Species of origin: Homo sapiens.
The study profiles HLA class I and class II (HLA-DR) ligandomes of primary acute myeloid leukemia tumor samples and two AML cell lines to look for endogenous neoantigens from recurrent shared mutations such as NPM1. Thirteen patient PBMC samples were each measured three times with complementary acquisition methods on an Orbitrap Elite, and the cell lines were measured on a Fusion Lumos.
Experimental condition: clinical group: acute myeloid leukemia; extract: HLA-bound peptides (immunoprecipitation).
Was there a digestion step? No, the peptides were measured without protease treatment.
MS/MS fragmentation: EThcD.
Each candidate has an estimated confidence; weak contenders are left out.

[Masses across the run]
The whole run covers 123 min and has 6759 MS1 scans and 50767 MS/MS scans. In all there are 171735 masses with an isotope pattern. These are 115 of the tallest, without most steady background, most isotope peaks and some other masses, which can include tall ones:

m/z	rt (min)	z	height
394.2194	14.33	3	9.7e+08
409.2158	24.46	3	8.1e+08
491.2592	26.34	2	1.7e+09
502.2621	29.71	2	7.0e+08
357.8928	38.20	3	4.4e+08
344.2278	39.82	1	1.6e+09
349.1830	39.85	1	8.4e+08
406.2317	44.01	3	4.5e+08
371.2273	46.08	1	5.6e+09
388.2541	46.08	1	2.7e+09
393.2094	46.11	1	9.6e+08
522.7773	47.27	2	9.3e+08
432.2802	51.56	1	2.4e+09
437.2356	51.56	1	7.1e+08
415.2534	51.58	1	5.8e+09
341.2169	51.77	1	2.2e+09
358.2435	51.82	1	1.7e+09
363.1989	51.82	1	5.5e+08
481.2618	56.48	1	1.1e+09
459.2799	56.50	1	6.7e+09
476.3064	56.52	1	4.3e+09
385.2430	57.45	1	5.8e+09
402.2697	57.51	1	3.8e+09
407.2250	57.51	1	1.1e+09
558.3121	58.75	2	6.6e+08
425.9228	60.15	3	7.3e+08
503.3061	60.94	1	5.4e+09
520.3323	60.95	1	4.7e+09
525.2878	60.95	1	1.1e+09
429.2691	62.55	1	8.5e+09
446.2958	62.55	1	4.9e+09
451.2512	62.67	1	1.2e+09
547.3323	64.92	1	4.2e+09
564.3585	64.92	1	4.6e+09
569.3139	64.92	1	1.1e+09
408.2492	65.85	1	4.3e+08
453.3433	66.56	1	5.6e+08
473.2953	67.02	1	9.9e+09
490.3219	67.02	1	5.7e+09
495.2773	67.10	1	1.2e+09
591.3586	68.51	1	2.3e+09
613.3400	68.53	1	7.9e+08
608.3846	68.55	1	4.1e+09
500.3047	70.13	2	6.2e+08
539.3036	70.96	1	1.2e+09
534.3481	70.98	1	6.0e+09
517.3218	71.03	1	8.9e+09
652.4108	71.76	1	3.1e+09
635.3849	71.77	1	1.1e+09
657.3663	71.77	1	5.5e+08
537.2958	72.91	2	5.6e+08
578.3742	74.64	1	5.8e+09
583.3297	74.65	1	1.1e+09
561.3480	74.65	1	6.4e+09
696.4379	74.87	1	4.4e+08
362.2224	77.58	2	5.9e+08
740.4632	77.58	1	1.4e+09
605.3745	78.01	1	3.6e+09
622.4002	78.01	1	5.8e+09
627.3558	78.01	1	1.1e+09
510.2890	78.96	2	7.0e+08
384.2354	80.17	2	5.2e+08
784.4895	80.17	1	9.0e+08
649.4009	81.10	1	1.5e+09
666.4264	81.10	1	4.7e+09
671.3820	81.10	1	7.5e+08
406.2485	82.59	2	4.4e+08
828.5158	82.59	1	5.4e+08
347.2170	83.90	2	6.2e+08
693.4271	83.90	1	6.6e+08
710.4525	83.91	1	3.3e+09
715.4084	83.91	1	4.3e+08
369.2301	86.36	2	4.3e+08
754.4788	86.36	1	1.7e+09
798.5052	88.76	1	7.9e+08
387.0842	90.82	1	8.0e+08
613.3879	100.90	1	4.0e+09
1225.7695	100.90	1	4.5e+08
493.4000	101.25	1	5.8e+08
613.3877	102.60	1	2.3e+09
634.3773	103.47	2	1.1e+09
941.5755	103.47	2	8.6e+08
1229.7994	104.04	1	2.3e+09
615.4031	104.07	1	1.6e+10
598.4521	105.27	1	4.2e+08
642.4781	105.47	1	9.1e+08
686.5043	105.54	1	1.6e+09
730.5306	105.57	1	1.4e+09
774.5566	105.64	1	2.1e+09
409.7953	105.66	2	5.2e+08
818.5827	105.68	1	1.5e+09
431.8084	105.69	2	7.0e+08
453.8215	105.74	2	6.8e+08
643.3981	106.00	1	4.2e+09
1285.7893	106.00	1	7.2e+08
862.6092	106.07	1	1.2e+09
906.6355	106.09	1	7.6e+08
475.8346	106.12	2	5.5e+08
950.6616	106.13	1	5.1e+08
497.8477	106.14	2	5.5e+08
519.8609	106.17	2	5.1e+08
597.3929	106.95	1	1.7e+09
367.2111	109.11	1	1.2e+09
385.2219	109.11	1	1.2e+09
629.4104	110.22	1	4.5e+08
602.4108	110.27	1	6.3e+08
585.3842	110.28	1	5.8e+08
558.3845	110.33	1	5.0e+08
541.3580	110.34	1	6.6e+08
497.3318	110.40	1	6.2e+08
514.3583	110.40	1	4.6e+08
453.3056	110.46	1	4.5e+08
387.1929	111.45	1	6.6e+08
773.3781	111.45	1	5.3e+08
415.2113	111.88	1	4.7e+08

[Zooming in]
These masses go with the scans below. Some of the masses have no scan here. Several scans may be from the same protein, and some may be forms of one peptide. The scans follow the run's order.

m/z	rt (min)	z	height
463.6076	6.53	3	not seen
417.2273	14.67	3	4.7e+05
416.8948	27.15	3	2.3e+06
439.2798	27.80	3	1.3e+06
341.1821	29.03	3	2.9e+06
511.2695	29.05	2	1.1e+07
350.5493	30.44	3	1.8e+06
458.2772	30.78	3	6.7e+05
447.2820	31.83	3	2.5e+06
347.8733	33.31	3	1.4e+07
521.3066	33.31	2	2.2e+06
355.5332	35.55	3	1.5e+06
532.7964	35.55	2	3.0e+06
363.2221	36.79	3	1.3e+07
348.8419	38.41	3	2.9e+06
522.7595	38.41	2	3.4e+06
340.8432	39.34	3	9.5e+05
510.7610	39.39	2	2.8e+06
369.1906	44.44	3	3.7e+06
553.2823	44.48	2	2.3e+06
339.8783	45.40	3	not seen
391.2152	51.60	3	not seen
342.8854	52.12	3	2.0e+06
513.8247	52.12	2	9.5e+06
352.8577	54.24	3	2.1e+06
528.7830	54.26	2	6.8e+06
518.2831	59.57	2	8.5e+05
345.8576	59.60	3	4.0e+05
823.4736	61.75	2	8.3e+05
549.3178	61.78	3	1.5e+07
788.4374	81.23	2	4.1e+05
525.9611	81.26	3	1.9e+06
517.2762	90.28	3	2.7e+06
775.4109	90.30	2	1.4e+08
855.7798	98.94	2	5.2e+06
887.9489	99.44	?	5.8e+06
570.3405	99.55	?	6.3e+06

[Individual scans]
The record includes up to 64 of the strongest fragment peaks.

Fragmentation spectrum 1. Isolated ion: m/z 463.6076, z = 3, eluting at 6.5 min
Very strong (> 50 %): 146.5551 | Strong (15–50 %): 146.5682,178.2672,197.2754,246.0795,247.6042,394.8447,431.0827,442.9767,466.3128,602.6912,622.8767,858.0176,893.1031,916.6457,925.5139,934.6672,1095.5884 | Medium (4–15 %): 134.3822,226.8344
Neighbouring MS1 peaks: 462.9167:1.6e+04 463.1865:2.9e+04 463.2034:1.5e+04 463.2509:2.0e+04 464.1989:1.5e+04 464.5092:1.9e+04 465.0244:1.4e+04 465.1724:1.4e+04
Explained peaks: none made
Top candidate: unidentified

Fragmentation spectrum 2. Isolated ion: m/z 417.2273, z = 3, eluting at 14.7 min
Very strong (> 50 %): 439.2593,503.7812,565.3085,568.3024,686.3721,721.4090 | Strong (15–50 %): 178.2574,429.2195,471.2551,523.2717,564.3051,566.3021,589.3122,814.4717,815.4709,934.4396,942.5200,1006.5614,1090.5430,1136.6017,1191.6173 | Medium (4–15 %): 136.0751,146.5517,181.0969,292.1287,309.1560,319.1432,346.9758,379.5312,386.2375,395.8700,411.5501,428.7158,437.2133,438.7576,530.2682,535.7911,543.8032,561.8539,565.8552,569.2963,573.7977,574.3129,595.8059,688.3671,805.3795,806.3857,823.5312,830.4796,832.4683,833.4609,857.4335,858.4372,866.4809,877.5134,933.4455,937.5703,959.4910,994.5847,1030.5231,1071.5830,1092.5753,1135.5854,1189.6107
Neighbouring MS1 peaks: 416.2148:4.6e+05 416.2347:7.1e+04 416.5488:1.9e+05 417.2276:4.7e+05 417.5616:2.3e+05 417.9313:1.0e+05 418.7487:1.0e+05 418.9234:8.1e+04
Explained peaks:
830.48 y6
543.80 y8^2 +QQ
530.27 z4
686.37 z5 +R
814.47 z6 +K
942.52 z7 +Q
535.79 z8^2 +Q
292.13 b2 +YQ
181.10 c1 +Y
309.16 c2 +Q
437.21 c3 +Q
565.31 c4 +K
721.41 c5 +R
877.51 c6 +R
439.26 c6^2
1006.56 c7 +E
503.78 c7^2
1135.59 c8 +E
568.30 c8^2
471.26 y7-17^2
815.47 z6+1
1071.58 z8+1
411.55 precursor-17^3
136.08 imm Y
Top candidate: YQQKRREEL
How sure: 0.99
From: Intermembrane lipid transfer protein VPS13C (VPS13C, Q709C8)

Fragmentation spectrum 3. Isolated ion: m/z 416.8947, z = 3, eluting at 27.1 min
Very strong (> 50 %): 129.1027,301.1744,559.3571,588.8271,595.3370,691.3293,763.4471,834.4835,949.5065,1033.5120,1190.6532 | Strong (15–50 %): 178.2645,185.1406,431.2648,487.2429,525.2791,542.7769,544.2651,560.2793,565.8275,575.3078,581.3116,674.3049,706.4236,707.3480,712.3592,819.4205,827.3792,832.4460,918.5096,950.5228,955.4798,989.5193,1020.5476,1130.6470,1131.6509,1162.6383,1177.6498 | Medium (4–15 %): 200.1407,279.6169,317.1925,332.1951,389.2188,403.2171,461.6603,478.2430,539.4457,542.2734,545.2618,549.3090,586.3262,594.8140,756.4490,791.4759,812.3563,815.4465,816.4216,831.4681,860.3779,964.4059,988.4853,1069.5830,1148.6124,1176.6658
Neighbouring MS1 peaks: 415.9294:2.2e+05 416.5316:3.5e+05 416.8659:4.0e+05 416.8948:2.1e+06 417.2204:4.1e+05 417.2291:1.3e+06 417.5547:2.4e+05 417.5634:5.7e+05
Explained peaks:
317.19 y3 +ARA
560.28 y6 +GAD
707.35 y7 +F
525.28 y10^2 +DVK
1177.65 y11 +K
301.17 z3 +ARA
487.24 z5 +AD
544.27 z6 +G
691.33 z7 +F
819.42 z8 +K
918.51 z9 +V
1033.51 z10 +D
581.31 z11^2 +K
200.14 b2 +AK
332.20 c3 +AKD
431.26 c4 +V
559.36 c5 +K
706.42 c6 +F
763.45 c7 +G
834.48 c8 +A
949.51 c9 +D
1020.55 c10 +A
1176.67 c11 +R
588.83 c11^2
542.27 y6-18
Top candidate: AKDVKFGADARA
How sure: 0.99
From: 60 kDa heat shock protein, mitochondrial (HSPD1, P10809)

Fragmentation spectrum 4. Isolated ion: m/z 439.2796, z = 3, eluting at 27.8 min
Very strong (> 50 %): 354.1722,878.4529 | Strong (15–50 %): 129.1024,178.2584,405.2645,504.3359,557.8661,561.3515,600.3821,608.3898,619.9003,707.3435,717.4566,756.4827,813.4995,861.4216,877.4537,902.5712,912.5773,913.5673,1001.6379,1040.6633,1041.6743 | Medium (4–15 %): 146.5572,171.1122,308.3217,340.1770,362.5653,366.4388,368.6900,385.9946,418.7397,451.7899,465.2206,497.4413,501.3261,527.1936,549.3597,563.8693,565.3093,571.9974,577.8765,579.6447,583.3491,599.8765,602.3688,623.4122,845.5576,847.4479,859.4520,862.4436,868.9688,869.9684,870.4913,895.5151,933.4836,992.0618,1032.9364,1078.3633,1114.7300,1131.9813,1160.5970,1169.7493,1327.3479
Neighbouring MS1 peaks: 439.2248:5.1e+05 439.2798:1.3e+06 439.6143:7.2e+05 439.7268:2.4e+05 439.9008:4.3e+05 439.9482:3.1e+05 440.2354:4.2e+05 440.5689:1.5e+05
Explained peaks:
600.38 z6
756.48 z7 +R
813.50 z8 +G
912.58 z9 +V
1040.66 z10 +K
549.36 b10^2
599.88 b11^2 +T
405.26 c3 +MKK
504.34 c4 +V
561.35 c5 +G
717.46 c6 +R
845.56 c7 +K
902.57 c8 +G
451.79 c8^2
1001.64 c9 +V
501.33 c9^2
1114.73 c10 +I
557.87 c10^2
608.39 c11^2 +T
1041.67 z10+1
Top candidate: MKKVGRKGVITV
How sure: 0.98
From: 60 kDa heat shock protein, mitochondrial (HSPD1, P10809)

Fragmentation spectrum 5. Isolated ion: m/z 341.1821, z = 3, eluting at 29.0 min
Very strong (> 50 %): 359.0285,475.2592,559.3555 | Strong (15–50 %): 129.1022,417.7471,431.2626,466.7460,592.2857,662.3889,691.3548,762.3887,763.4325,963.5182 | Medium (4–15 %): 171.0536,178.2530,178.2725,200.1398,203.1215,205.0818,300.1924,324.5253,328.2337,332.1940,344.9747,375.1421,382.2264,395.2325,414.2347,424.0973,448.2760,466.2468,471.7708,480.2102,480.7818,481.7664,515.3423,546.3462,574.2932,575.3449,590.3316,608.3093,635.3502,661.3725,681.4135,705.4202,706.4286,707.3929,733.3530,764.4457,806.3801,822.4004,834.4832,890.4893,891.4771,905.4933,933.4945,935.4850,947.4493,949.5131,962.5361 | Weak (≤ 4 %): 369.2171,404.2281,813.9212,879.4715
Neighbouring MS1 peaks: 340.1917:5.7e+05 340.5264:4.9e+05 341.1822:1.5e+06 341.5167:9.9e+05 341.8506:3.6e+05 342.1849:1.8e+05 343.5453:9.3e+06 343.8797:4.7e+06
Compared with scan 3, this peptide measures about 227.14 Da lighter. Recurring here: scan 3's b2, c3, c4, c5, c6, c8 and c9. Shifted by that mass, divided by the ion's charge: that scan's c11^2 to 475.26 (c9^2 here), y7 to 480.21 (y5 here), z8 to 592.29 (z6 here), z10 to 806.38 (z8 here).
Explained peaks:
205.08 y2 +DA
480.21 y5 +FGA
608.31 y6 +K
822.40 y8 +DV
592.29 z6
691.35 z7 +V
806.38 z8 +D
200.14 b2 +AK
414.23 b4 +DV
466.75 b9^2
332.19 c3 +AKD
431.26 c4 +V
559.36 c5 +K
706.43 c6 +F
382.23 c7^2 +G
834.48 c8 +A
417.75 c8^2
949.51 c9 +D
475.26 c9^2
935.49 z9+1
705.42 c6-1
404.23 int. KFGA
Top candidate: AKDVKFGADA
How sure: 0.99
From: 60 kDa heat shock protein, mitochondrial (HSPD1, P10809)

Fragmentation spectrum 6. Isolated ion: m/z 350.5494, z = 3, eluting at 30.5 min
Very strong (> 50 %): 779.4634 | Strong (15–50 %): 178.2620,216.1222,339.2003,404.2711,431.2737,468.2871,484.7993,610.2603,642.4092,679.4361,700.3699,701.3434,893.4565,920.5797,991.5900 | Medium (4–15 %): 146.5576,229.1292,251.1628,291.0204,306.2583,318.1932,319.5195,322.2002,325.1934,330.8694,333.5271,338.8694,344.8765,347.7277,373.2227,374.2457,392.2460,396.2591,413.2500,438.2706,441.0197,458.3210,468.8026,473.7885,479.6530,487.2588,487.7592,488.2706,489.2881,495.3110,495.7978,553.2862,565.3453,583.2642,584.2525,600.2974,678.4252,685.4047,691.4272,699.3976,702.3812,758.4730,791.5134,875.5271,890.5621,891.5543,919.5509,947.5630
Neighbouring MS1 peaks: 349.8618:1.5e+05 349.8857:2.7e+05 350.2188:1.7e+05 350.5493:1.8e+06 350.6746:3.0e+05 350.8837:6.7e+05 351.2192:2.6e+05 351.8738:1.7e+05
Explained peaks:
347.73 y5^2
404.27 y6^2 +I
565.35 z4
678.43 z5 +L
791.51 z6 +I
396.26 z6^2
373.22 c3 +NQI
642.41 c5 +LR
779.46 c6 +H
468.29 c7^2 +R
679.44 z5+1
920.58 z7+1
344.88 precursor-17^3
Top candidate: NQILRHRL
How sure: 0.99
From: Mediator of RNA polymerase II transcription subunit 14 (MED14, O60244)

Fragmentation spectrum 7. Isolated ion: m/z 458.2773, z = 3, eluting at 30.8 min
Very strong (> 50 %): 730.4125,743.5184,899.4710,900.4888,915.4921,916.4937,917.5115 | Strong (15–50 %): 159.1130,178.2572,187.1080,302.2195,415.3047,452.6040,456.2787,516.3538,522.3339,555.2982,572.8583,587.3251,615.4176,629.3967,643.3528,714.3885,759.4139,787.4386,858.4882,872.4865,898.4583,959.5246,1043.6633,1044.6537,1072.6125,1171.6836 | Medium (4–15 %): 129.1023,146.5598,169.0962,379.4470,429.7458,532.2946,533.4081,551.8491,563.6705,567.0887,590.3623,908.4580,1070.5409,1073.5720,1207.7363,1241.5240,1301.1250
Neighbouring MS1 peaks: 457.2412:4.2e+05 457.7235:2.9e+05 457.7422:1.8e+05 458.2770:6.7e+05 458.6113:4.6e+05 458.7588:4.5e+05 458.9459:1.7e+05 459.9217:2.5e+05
Explained peaks:
759.41 z7
858.49 z8 +V
429.75 z8^2
959.52 z9 +T
1072.61 z10 +I
1171.68 z11 +V
302.22 c3 +KGV
415.30 c4 +I
516.35 c5 +T
615.42 c6 +V
743.52 c7 +K
1043.66 c10 +DGK
522.33 c10^2
572.86 c11^2 +T
629.40 c12^2 +L
169.10 b2-17
452.60 precursor-17^3
Top candidate: KGVITVKDGKTLN
How sure: 0.99
From: 60 kDa heat shock protein, mitochondrial (HSPD1, P10809)

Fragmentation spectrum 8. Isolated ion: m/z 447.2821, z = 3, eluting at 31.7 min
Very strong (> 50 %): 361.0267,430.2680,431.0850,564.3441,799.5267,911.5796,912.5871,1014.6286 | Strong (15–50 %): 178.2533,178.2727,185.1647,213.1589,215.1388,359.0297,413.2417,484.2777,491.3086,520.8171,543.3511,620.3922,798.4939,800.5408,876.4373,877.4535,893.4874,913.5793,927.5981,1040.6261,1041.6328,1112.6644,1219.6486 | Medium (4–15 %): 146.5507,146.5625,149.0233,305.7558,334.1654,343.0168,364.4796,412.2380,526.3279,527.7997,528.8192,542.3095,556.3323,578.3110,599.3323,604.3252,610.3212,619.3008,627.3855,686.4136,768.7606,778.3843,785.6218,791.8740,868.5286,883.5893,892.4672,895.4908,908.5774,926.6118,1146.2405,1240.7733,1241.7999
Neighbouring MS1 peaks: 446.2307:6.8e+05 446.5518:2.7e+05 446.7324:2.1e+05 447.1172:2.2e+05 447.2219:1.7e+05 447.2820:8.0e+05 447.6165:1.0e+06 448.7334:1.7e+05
Explained peaks:
215.14 y2 +PV
430.27 y4 +SK
686.41 y6 +KQ
927.60 y8 +LK
528.82 y9^2 +E
564.34 y10^2 +A
1240.77 y11 +I
542.31 z5
798.49 z7 +KK
911.58 z8 +L
1040.63 z9 +E
520.82 z9^2
556.33 z10^2 +A
213.16 b2 +VI
413.24 b4 +AE
526.33 b5 +L
543.35 c5
799.53 c7 +KK
1014.63 c9 +QS
620.39 c11^2 +KP
912.59 z8+1
1041.63 z9+1
1112.66 z10+1
185.16 a2
Top candidate: VIAELKKQSKPV
How sure: 0.99
From: 60 kDa heat shock protein, mitochondrial (HSPD1, P10809)

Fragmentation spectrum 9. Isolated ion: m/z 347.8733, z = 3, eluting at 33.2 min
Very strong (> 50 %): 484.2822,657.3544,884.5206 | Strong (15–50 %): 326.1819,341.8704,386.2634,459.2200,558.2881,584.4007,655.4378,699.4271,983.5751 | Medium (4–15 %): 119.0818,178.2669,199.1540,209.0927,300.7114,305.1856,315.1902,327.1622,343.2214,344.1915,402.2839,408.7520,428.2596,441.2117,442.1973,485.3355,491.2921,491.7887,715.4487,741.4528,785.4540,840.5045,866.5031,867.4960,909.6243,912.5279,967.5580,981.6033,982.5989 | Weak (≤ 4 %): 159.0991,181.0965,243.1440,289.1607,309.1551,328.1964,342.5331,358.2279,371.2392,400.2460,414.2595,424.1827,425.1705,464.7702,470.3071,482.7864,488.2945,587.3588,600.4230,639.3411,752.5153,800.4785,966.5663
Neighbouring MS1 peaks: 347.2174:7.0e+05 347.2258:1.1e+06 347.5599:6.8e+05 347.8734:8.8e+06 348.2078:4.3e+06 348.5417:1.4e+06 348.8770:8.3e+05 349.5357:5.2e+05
Explained peaks:
402.28 y3 +KVR
600.42 y5 +VV
300.71 y5^2
715.45 y6 +D
358.23 y6^2
408.75 y7^2 +T
305.19 y8^3 +P
159.10 z1 +R
386.26 z3 +KV
485.34 z4 +V
584.40 z5 +V
699.43 z6 +D
800.48 z7 +T
327.16 b3 +QPT
442.20 b4 +D
867.50 b8
243.14 c2 +QP
344.19 c3 +T
459.22 c4 +D
558.29 c5 +V
657.35 c6 +V
785.45 c7 +K
884.52 c8 +V
209.09 b2-17
309.16 b3-18
424.18 b4-18
425.17 b4-17
341.87 precursor-18^3
Top candidate: QPTDVVKVR
How sure: 0.99
From: Dicarboxylate carrier SLC25A8 (UCP2, P55851) (or a close relative)

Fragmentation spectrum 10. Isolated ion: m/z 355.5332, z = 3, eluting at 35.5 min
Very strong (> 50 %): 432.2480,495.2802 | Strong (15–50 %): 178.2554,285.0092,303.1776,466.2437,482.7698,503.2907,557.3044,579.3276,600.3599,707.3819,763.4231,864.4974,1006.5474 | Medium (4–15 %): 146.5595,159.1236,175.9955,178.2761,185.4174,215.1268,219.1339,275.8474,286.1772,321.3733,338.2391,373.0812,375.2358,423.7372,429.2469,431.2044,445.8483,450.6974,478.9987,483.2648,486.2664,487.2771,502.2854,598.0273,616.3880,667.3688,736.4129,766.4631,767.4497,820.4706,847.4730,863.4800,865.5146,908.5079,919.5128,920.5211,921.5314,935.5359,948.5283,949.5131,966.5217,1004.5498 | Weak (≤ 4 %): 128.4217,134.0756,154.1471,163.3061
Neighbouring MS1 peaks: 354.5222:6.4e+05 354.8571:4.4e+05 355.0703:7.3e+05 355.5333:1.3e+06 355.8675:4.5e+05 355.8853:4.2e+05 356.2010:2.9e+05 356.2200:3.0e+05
Explained peaks:
219.13 y2 +TV
375.24 y3 +R
503.29 y4 +Q
616.39 y5 +L
935.54 y7 +RY
487.28 z4
600.36 z5 +L
763.42 z6 +Y
919.51 z7 +R
423.74 b6^2
303.18 c2 +ER
466.24 c3 +Y
579.33 c4 +L
707.38 c5 +Q
863.48 c6 +R
432.25 c6^2
482.77 c7^2 +T
486.27 y4-17
431.20 b3-18
Top candidate: ERYLQRTV
How sure: 0.99
From: Sorting nexin-2 (SNX2, O60749)

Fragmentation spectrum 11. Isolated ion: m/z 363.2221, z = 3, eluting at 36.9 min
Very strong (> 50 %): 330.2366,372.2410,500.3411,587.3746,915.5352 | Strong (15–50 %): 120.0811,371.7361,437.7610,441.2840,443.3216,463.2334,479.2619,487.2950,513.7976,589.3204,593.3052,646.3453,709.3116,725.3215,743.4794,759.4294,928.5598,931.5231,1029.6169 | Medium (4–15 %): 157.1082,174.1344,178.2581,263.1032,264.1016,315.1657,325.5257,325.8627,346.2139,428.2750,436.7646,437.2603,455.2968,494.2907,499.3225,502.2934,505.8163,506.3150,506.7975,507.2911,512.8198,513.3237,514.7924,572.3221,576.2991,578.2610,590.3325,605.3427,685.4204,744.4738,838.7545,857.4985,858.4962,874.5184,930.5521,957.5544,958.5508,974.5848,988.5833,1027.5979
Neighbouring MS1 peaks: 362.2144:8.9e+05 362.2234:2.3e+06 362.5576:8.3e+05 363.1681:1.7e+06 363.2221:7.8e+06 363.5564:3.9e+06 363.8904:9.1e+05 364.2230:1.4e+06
Explained peaks:
605.34 y5
502.29 z4
589.32 z5 +S
646.35 z6 +G
759.43 z7 +I
915.54 z8 +R
157.11 b2^2 +RR
857.50 b7
174.13 c1 +R
330.24 c2 +R
443.32 c3 +I
500.34 c4 +G
587.37 c5 +S
743.48 c6 +R
372.24 c6^2
874.52 c7 +M
437.76 c7^2
487.30 c8^2 +V
590.33 z5+1
Top candidate: RRIGSRMVL
How sure: 0.99
From: Intermembrane lipid transfer protein VPS13C (VPS13C, Q709C8)

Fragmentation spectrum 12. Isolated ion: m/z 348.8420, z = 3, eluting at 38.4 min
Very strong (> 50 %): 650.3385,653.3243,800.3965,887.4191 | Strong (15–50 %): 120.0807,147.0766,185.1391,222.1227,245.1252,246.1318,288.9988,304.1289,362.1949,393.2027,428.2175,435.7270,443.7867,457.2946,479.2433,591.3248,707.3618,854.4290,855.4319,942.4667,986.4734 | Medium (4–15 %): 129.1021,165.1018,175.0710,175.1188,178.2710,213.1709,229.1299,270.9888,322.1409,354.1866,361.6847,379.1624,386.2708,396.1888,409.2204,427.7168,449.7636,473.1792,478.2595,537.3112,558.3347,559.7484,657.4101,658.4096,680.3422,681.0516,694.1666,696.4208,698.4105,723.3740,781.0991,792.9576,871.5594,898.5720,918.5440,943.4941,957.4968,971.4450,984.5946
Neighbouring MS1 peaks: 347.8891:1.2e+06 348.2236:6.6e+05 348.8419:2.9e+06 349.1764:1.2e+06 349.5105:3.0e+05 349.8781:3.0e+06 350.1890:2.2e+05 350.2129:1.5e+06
Explained peaks:
175.12 y1 +R
409.22 y3 +FS
537.31 y4 +K
723.37 y6 +GE
362.19 y6^2
435.73 y7^2 +F
479.24 y8^2 +S
246.13 z2 +SR
393.20 z3 +F
650.34 z5 +EK
707.36 z6 +G
354.19 z6^2
854.43 z7 +F
427.72 z7^2
175.07 b2 +SS
322.14 b3 +F
379.16 b4 +G
396.19 c4
653.32 c6 +EK
800.40 c7 +F
887.42 c8 +S
245.13 y2-17
855.43 z7+1
942.47 z8+1
304.13 b3-18
147.08 a2
120.08 imm F
Top candidate: SSFGEKFSR
How sure: 0.99
From: Mediator of RNA polymerase II transcription subunit 16 (MED16, Q9Y2X0)

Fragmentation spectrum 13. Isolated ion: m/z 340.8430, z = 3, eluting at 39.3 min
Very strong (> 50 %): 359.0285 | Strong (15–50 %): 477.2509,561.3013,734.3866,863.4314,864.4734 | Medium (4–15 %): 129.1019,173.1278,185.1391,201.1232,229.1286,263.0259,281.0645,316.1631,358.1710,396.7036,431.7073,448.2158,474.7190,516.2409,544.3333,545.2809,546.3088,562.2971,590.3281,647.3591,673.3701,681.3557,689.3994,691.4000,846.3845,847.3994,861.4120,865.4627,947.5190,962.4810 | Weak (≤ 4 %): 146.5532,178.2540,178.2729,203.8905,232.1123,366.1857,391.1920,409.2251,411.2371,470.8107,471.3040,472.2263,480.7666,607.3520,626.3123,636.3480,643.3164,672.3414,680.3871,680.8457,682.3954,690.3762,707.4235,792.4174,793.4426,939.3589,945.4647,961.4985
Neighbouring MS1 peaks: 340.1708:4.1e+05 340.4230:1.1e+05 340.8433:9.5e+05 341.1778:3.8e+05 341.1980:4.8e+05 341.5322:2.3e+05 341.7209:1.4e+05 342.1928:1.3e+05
Explained peaks:
391.19 y3 +SER
448.22 y4 +G
561.30 y5 +I
689.40 y6 +K
792.42 y7 +C
396.70 y7^2
545.28 z5
673.37 z6 +K
477.25 c4
590.33 c5 +I
647.36 c6 +G
734.39 c7 +S
863.43 c8 +E
201.12 a2
Top candidate: DLCKIGSER
How sure: 0.99
From: DNA-binding protein Ikaros (IKZF1, Q13422)

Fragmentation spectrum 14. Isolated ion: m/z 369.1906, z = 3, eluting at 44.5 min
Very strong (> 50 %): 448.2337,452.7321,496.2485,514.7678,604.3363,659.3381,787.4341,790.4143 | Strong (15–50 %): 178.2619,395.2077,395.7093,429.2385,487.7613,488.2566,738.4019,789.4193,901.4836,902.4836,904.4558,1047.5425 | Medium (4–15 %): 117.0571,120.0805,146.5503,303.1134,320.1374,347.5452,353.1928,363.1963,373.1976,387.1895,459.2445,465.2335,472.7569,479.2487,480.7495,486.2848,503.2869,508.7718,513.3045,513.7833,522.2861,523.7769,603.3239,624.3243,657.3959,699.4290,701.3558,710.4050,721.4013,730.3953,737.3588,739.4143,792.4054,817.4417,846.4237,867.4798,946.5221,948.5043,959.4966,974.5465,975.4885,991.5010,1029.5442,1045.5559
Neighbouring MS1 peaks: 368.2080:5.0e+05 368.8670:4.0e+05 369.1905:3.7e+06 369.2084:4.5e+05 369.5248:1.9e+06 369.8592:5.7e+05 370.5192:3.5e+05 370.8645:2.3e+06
Explained peaks:
487.76 y8^2
659.34 z5
787.43 z6 +K
901.48 z7 +N
303.11 b3 +MGN
320.14 c3 +MGN
448.23 c4 +K
604.34 c5 +R
790.41 c6 +W
395.71 c6^2
904.46 c7 +N
452.73 c7^2
496.25 c8^2 +S
479.25 y8-17^2
902.48 z7+1
603.32 c5-1
Top candidate: MGNKRWNSL
How sure: 0.99
From: Iron-responsive element-binding protein 2 (IREB2, P48200)

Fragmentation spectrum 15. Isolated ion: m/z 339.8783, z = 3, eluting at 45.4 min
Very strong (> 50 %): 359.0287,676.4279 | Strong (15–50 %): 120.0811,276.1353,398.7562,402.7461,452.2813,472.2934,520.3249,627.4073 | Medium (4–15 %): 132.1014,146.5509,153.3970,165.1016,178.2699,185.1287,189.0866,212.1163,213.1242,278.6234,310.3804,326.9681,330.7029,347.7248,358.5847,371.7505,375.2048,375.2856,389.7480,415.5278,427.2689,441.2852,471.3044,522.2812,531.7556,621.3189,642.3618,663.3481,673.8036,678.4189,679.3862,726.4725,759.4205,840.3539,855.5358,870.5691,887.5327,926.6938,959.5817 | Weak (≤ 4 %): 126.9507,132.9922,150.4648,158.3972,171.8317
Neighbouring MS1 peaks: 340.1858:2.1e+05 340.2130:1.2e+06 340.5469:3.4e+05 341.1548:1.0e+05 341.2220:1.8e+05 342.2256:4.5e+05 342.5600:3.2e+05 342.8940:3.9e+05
Explained peaks:
132.10 y1 +L
371.75 y6^2
627.41 z5
726.47 z6 +V
276.14 b2 +FQ
375.20 b3 +V
165.10 c1 +F
520.32 c4 +QVK
676.43 c5 +R
402.75 c6^2 +Q
452.28 c7^2 +V
427.27 y7-17^2
120.08 imm F
Top candidate: FQVKRQVL
How sure: 0.99
From: T-complex protein 1 subunit beta (CCT2, P78371)

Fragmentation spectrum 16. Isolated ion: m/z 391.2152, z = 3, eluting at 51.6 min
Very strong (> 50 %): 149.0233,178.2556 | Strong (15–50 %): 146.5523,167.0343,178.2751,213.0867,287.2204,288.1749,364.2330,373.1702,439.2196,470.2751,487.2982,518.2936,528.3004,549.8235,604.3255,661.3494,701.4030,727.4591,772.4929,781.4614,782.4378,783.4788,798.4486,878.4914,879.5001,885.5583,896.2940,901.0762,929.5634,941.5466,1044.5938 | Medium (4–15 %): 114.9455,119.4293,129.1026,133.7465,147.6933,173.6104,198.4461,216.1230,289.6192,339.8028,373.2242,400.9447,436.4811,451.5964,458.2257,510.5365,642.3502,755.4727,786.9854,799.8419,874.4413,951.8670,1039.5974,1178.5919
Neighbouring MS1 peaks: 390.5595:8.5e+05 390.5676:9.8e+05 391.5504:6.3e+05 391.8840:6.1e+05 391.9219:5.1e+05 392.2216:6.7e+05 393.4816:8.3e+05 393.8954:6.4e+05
Explained peaks: none made
Top candidate: unknown

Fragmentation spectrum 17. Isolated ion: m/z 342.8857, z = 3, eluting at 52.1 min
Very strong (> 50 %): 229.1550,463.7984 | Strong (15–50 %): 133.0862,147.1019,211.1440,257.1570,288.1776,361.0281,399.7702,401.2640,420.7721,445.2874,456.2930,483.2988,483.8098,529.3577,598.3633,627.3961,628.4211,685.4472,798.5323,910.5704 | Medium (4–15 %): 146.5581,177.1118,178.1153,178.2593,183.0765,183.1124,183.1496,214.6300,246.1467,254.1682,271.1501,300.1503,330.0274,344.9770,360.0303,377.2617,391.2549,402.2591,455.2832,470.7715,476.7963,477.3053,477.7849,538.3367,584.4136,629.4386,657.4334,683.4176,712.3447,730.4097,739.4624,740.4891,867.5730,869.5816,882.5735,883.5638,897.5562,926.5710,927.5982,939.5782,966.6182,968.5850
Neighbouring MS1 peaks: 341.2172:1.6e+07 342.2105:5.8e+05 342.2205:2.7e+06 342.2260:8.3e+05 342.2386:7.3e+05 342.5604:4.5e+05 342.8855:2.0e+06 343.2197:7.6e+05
Explained peaks:
246.15 y2 +QV
627.40 z6
740.49 z7 +L
271.15 b2 +NR
391.25 b7^2
455.28 b8^2 +Q
288.18 c2 +NR
401.26 c3 +L
529.36 c4 +K
628.42 c5 +V
685.45 c6 +G
798.53 c7 +L
399.77 c7^2
463.80 c8^2 +Q
739.46 y7-17
Top candidate: NRLKVGLQV
How sure: 0.99
From: 60 kDa heat shock protein, mitochondrial (HSPD1, P10809)

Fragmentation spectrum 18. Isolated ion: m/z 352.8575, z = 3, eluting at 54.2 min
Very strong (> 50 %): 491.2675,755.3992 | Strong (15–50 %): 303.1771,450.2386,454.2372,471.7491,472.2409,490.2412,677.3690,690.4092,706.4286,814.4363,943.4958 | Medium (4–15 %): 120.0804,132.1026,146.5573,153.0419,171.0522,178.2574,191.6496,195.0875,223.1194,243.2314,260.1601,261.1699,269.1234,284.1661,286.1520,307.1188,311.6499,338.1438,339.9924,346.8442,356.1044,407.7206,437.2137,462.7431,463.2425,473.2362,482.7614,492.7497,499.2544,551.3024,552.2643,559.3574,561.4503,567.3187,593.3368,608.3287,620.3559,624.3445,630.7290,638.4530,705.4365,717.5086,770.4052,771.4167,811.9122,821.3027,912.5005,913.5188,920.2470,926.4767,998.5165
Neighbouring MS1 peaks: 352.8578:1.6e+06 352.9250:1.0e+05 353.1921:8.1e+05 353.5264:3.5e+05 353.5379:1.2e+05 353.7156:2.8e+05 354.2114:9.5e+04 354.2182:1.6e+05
Explained peaks:
132.10 y1 +L
260.16 y2 +Q
454.24 y4 +GH
567.32 y5 +L
284.17 y5^2
624.34 y6 +G
771.42 y7 +F
551.30 z5
608.33 z6 +G
755.40 z7 +F
286.15 b2 +ER
490.24 b4 +FG
463.24 b8^2
303.18 c2 +ER
450.24 c3 +F
620.36 c5 +GL
677.37 c6 +G
814.44 c7 +H
407.72 c7^2
471.75 c8^2 +Q
437.21 y4-17
912.50 z8+1
269.12 b2-17
195.09 int. GH
120.08 imm F
Top candidate: ERFGLGHQL
How sure: 0.99
From: Protein mono-ADP-ribosyltransferase PARP8 (PARP8, Q8N3A8)

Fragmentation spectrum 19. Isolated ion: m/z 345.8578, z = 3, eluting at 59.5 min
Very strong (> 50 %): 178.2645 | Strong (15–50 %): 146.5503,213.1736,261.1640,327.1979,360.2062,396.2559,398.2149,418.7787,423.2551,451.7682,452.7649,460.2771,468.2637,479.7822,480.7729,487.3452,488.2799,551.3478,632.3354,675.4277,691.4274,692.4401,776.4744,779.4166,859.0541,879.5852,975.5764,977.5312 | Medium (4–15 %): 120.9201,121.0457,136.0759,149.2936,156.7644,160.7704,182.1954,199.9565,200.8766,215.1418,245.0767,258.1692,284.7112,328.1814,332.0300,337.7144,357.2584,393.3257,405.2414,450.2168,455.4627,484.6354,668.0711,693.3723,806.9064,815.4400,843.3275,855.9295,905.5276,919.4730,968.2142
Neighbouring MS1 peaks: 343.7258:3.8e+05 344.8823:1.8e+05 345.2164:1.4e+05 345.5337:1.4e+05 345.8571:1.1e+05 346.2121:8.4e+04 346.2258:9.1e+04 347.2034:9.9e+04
Explained peaks:
396.26 y6^2
258.17 z2 +RV
405.24 z3 +F
337.71 z5^2 +RI
452.76 z7^2 +ET
245.08 b2 +DE
632.34 c5
779.42 c6 +F
468.26 c7^2 +R
451.77 y7-18^2
905.53 z7+1
Top candidate: DETRIFRV
How sure: 0.99
From: Mitogen-activated protein kinase kinase kinase kinase 2 (MAP4K2, Q12851)

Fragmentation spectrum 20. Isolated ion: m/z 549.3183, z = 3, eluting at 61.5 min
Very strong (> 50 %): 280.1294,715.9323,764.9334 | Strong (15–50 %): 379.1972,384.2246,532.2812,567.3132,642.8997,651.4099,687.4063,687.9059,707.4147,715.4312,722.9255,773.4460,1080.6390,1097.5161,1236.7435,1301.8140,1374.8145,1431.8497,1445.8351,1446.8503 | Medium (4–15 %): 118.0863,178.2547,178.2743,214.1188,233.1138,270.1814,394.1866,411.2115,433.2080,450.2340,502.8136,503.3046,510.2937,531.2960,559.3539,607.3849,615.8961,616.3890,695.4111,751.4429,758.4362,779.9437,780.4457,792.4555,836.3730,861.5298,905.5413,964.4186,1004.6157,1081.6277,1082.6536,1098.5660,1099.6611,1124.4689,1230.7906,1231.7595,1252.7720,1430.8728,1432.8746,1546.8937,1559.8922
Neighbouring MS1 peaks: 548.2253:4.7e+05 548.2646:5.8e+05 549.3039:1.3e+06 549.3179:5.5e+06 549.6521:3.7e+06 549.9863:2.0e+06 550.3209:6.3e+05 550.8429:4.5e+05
Explained peaks:
118.09 y1 +V
233.11 y2 +D
758.44 y7
1252.77 y11
1080.64 z10
1236.74 z11 +R
687.41 z12^2 +H
722.93 z13^2 +A
779.94 z14^2 +N
394.19 b4
607.38 b11^2
642.90 b12^2 +A
707.41 b13^2 +E
764.93 b14^2 +D
411.21 c4
567.31 c5 +R
695.41 c6 +K
792.46 c7 +P
905.54 c8 +L
1004.62 c9 +V
502.81 c9^2
559.35 c10^2 +I
1230.79 c11 +I
615.90 c11^2
1301.81 c12 +A
651.41 c12^2
1430.87 c13 +E
715.93 c13^2
773.45 c14^2 +D
1374.81 z12+1
1559.89 z14+1
532.28 b5-18
1082.65 b10-18
687.91 z12^2 isotope
780.45 z14^2 isotope
Top candidate: ANAHRKPLVIIAEDV
How sure: 0.99
From: 60 kDa heat shock protein, mitochondrial (HSPD1, P10809)

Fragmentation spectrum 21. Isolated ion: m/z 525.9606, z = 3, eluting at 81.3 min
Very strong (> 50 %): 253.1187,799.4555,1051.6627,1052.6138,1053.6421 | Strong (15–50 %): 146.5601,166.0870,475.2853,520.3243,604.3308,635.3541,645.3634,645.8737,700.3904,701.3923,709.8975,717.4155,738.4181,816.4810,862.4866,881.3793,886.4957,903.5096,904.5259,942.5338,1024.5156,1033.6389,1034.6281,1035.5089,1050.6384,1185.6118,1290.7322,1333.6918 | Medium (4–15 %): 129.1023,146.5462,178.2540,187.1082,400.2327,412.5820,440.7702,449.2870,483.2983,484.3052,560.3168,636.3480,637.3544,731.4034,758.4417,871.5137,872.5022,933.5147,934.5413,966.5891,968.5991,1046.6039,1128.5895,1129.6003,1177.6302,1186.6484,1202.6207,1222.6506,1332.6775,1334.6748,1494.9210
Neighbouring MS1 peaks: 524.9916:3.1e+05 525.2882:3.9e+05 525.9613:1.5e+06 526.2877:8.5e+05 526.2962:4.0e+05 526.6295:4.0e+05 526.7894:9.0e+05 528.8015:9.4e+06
Explained peaks:
731.40 y7
400.23 z4
942.53 z9
1128.59 z11 +AD
1185.61 z12 +G
1332.68 z13 +F
637.35 b12^2
701.39 b13^2 +Q
449.29 c4
520.32 c5 +A
635.35 c6 +D
862.49 c8 +AR
933.51 c9 +A
1046.60 c10 +L
1177.63 c11 +M
1290.73 c12 +L
645.87 c12^2
709.90 c13^2 +Q
738.42 c14^2 +G
645.36 z6+1
872.50 z8+1
1129.60 z11+1
1333.69 z13+1
Top candidate: VKFGADARALMLQGV
How sure: 0.99
From: 60 kDa heat shock protein, mitochondrial (HSPD1, P10809)

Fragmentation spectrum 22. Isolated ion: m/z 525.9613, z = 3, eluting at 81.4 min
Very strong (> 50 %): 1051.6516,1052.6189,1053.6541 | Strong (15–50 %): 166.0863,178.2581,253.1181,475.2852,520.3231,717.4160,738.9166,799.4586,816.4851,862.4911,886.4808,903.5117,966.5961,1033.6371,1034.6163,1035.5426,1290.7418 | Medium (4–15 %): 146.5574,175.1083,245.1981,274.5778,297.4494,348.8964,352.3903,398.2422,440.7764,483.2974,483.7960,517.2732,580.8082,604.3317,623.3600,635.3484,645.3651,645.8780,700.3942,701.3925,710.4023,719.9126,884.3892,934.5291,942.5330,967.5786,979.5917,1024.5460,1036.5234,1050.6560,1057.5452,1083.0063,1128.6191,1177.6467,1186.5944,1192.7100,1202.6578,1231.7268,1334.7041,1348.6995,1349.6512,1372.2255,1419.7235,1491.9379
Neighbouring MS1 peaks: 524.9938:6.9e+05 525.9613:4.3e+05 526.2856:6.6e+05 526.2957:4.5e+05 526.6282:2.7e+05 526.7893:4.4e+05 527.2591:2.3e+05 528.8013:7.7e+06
Same precursor as scan 21 and at about the same time. Shared peaks include that scan's b13^2, c5, c6, c8, c11, c12, c12^2 and z9.
Explained peaks:
175.11 y2 +GV
1348.70 y13
738.92 y14^2 +K
942.53 z9
1057.55 z10 +D
580.81 b11^2
701.39 b13^2 +LQ
245.20 c2 +VK
520.32 c5 +FGA
635.35 c6 +D
862.49 c8 +AR
1177.65 c11 +ALM
1290.74 c12 +L
645.88 c12^2
398.24 y4-18
645.37 z6+1
Top candidate: VKFGADARALMLQGV
How sure: 0.95
From: 60 kDa heat shock protein, mitochondrial (HSPD1, P10809)

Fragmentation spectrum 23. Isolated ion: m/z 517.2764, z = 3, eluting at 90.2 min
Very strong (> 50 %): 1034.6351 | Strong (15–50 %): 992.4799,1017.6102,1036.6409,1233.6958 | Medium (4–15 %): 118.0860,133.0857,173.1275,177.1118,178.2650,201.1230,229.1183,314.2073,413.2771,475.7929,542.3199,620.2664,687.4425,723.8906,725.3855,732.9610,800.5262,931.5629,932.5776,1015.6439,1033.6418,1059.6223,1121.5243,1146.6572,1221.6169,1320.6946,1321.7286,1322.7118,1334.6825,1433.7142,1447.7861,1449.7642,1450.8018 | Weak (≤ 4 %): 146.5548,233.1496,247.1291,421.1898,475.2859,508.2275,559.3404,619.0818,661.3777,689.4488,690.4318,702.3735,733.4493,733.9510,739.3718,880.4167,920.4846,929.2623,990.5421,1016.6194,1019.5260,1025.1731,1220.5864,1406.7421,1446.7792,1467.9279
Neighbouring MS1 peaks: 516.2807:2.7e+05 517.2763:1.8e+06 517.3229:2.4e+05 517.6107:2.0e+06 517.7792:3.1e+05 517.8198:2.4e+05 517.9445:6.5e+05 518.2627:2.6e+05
Explained peaks:
118.09 y1 +V
247.13 y2 +E
421.19 y4 +SS
508.23 y5 +S
880.42 y8 +IMQ
620.27 z6
992.48 z9 +KIM
1121.52 z10 +E
1220.59 z11 +V
1446.78 z13 +LI
723.89 z13^2
201.12 b2 +SL
314.21 b3 +I
413.28 b4 +V
542.32 b5 +E
559.34 c5
687.44 c6 +K
800.53 c7 +I
931.56 c8 +M
1059.62 c9 +Q
1146.66 c10 +S
1233.70 c11 +S
1449.76 c13 +SE
725.39 c13^2
229.12 y2-18
1334.68 z12+1
173.13 a2
Top candidate: SLIVEKIMQSSSEV
How sure: 0.99
From: 60 kDa heat shock protein, mitochondrial (HSPD1, P10809)

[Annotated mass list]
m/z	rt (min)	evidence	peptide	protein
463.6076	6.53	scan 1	no label	-
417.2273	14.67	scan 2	YQQKRREEL	VPS13C
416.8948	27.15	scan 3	AKDVKFGADARA	HSPD1
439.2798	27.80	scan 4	MKKVGRKGVITV	HSPD1
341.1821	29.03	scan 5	AKDVKFGADA	HSPD1
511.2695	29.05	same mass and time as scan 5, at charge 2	AKDVKFGADA	HSPD1
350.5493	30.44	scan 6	NQILRHRL	MED14
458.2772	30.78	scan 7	KGVITVKDGKTLN	HSPD1
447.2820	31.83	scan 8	VIAELKKQSKPV	HSPD1
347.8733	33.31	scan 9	QPTDVVKVR	UCP2 (or a close relative)
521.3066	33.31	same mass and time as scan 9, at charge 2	QPTDVVKVR	UCP2 (or a close relative)
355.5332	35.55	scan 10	ERYLQRTV	SNX2
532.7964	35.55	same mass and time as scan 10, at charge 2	ERYLQRTV	SNX2
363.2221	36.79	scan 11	RRIGSRMVL	VPS13C
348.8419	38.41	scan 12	SSFGEKFSR	MED16
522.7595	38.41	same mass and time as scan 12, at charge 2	SSFGEKFSR	MED16
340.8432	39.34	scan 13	DLCKIGSER	IKZF1
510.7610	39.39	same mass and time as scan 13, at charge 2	DLCKIGSER	IKZF1
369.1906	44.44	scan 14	MGNKRWNSL	IREB2
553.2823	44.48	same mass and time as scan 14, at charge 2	MGNKRWNSL	IREB2
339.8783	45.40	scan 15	FQVKRQVL	CCT2
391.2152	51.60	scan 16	no label	-
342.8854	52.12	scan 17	NRLKVGLQV	HSPD1
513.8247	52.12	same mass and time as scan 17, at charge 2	NRLKVGLQV	HSPD1
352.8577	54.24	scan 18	ERFGLGHQL	PARP8
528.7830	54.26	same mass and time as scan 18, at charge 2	ERFGLGHQL	PARP8
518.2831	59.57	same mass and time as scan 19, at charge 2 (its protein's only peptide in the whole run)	DETRIFRV	MAP4K2 (rests on one peptide)
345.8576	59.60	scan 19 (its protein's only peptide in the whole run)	DETRIFRV	MAP4K2 (rests on one peptide)
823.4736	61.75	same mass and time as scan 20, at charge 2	ANAHRKPLVIIAEDV	HSPD1
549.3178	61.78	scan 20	ANAHRKPLVIIAEDV	HSPD1
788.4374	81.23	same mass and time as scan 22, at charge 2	VKFGADARALMLQGV	HSPD1
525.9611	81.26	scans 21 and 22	VKFGADARALMLQGV	HSPD1
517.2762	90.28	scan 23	SLIVEKIMQSSSEV	HSPD1
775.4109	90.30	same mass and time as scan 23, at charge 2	SLIVEKIMQSSSEV	HSPD1
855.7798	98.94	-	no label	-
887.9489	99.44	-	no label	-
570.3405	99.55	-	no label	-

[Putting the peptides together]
- Scans 2 and 11: 2 peptides of Intermembrane lipid transfer protein VPS13C (VPS13C, Q709C8). These scans cover residues 2758-2766 and 3498-3506 of its 3753 residues.
- Scans 3, 4, 5, 7, 8, 17, 20, 21, 22 and 23: 9 peptides of 60 kDa heat shock protein, mitochondrial (HSPD1, P10809). These scans cover residues 27-44, 151-162, 190-208, 264-278, 289-297 and 488-501 of its 573 residues.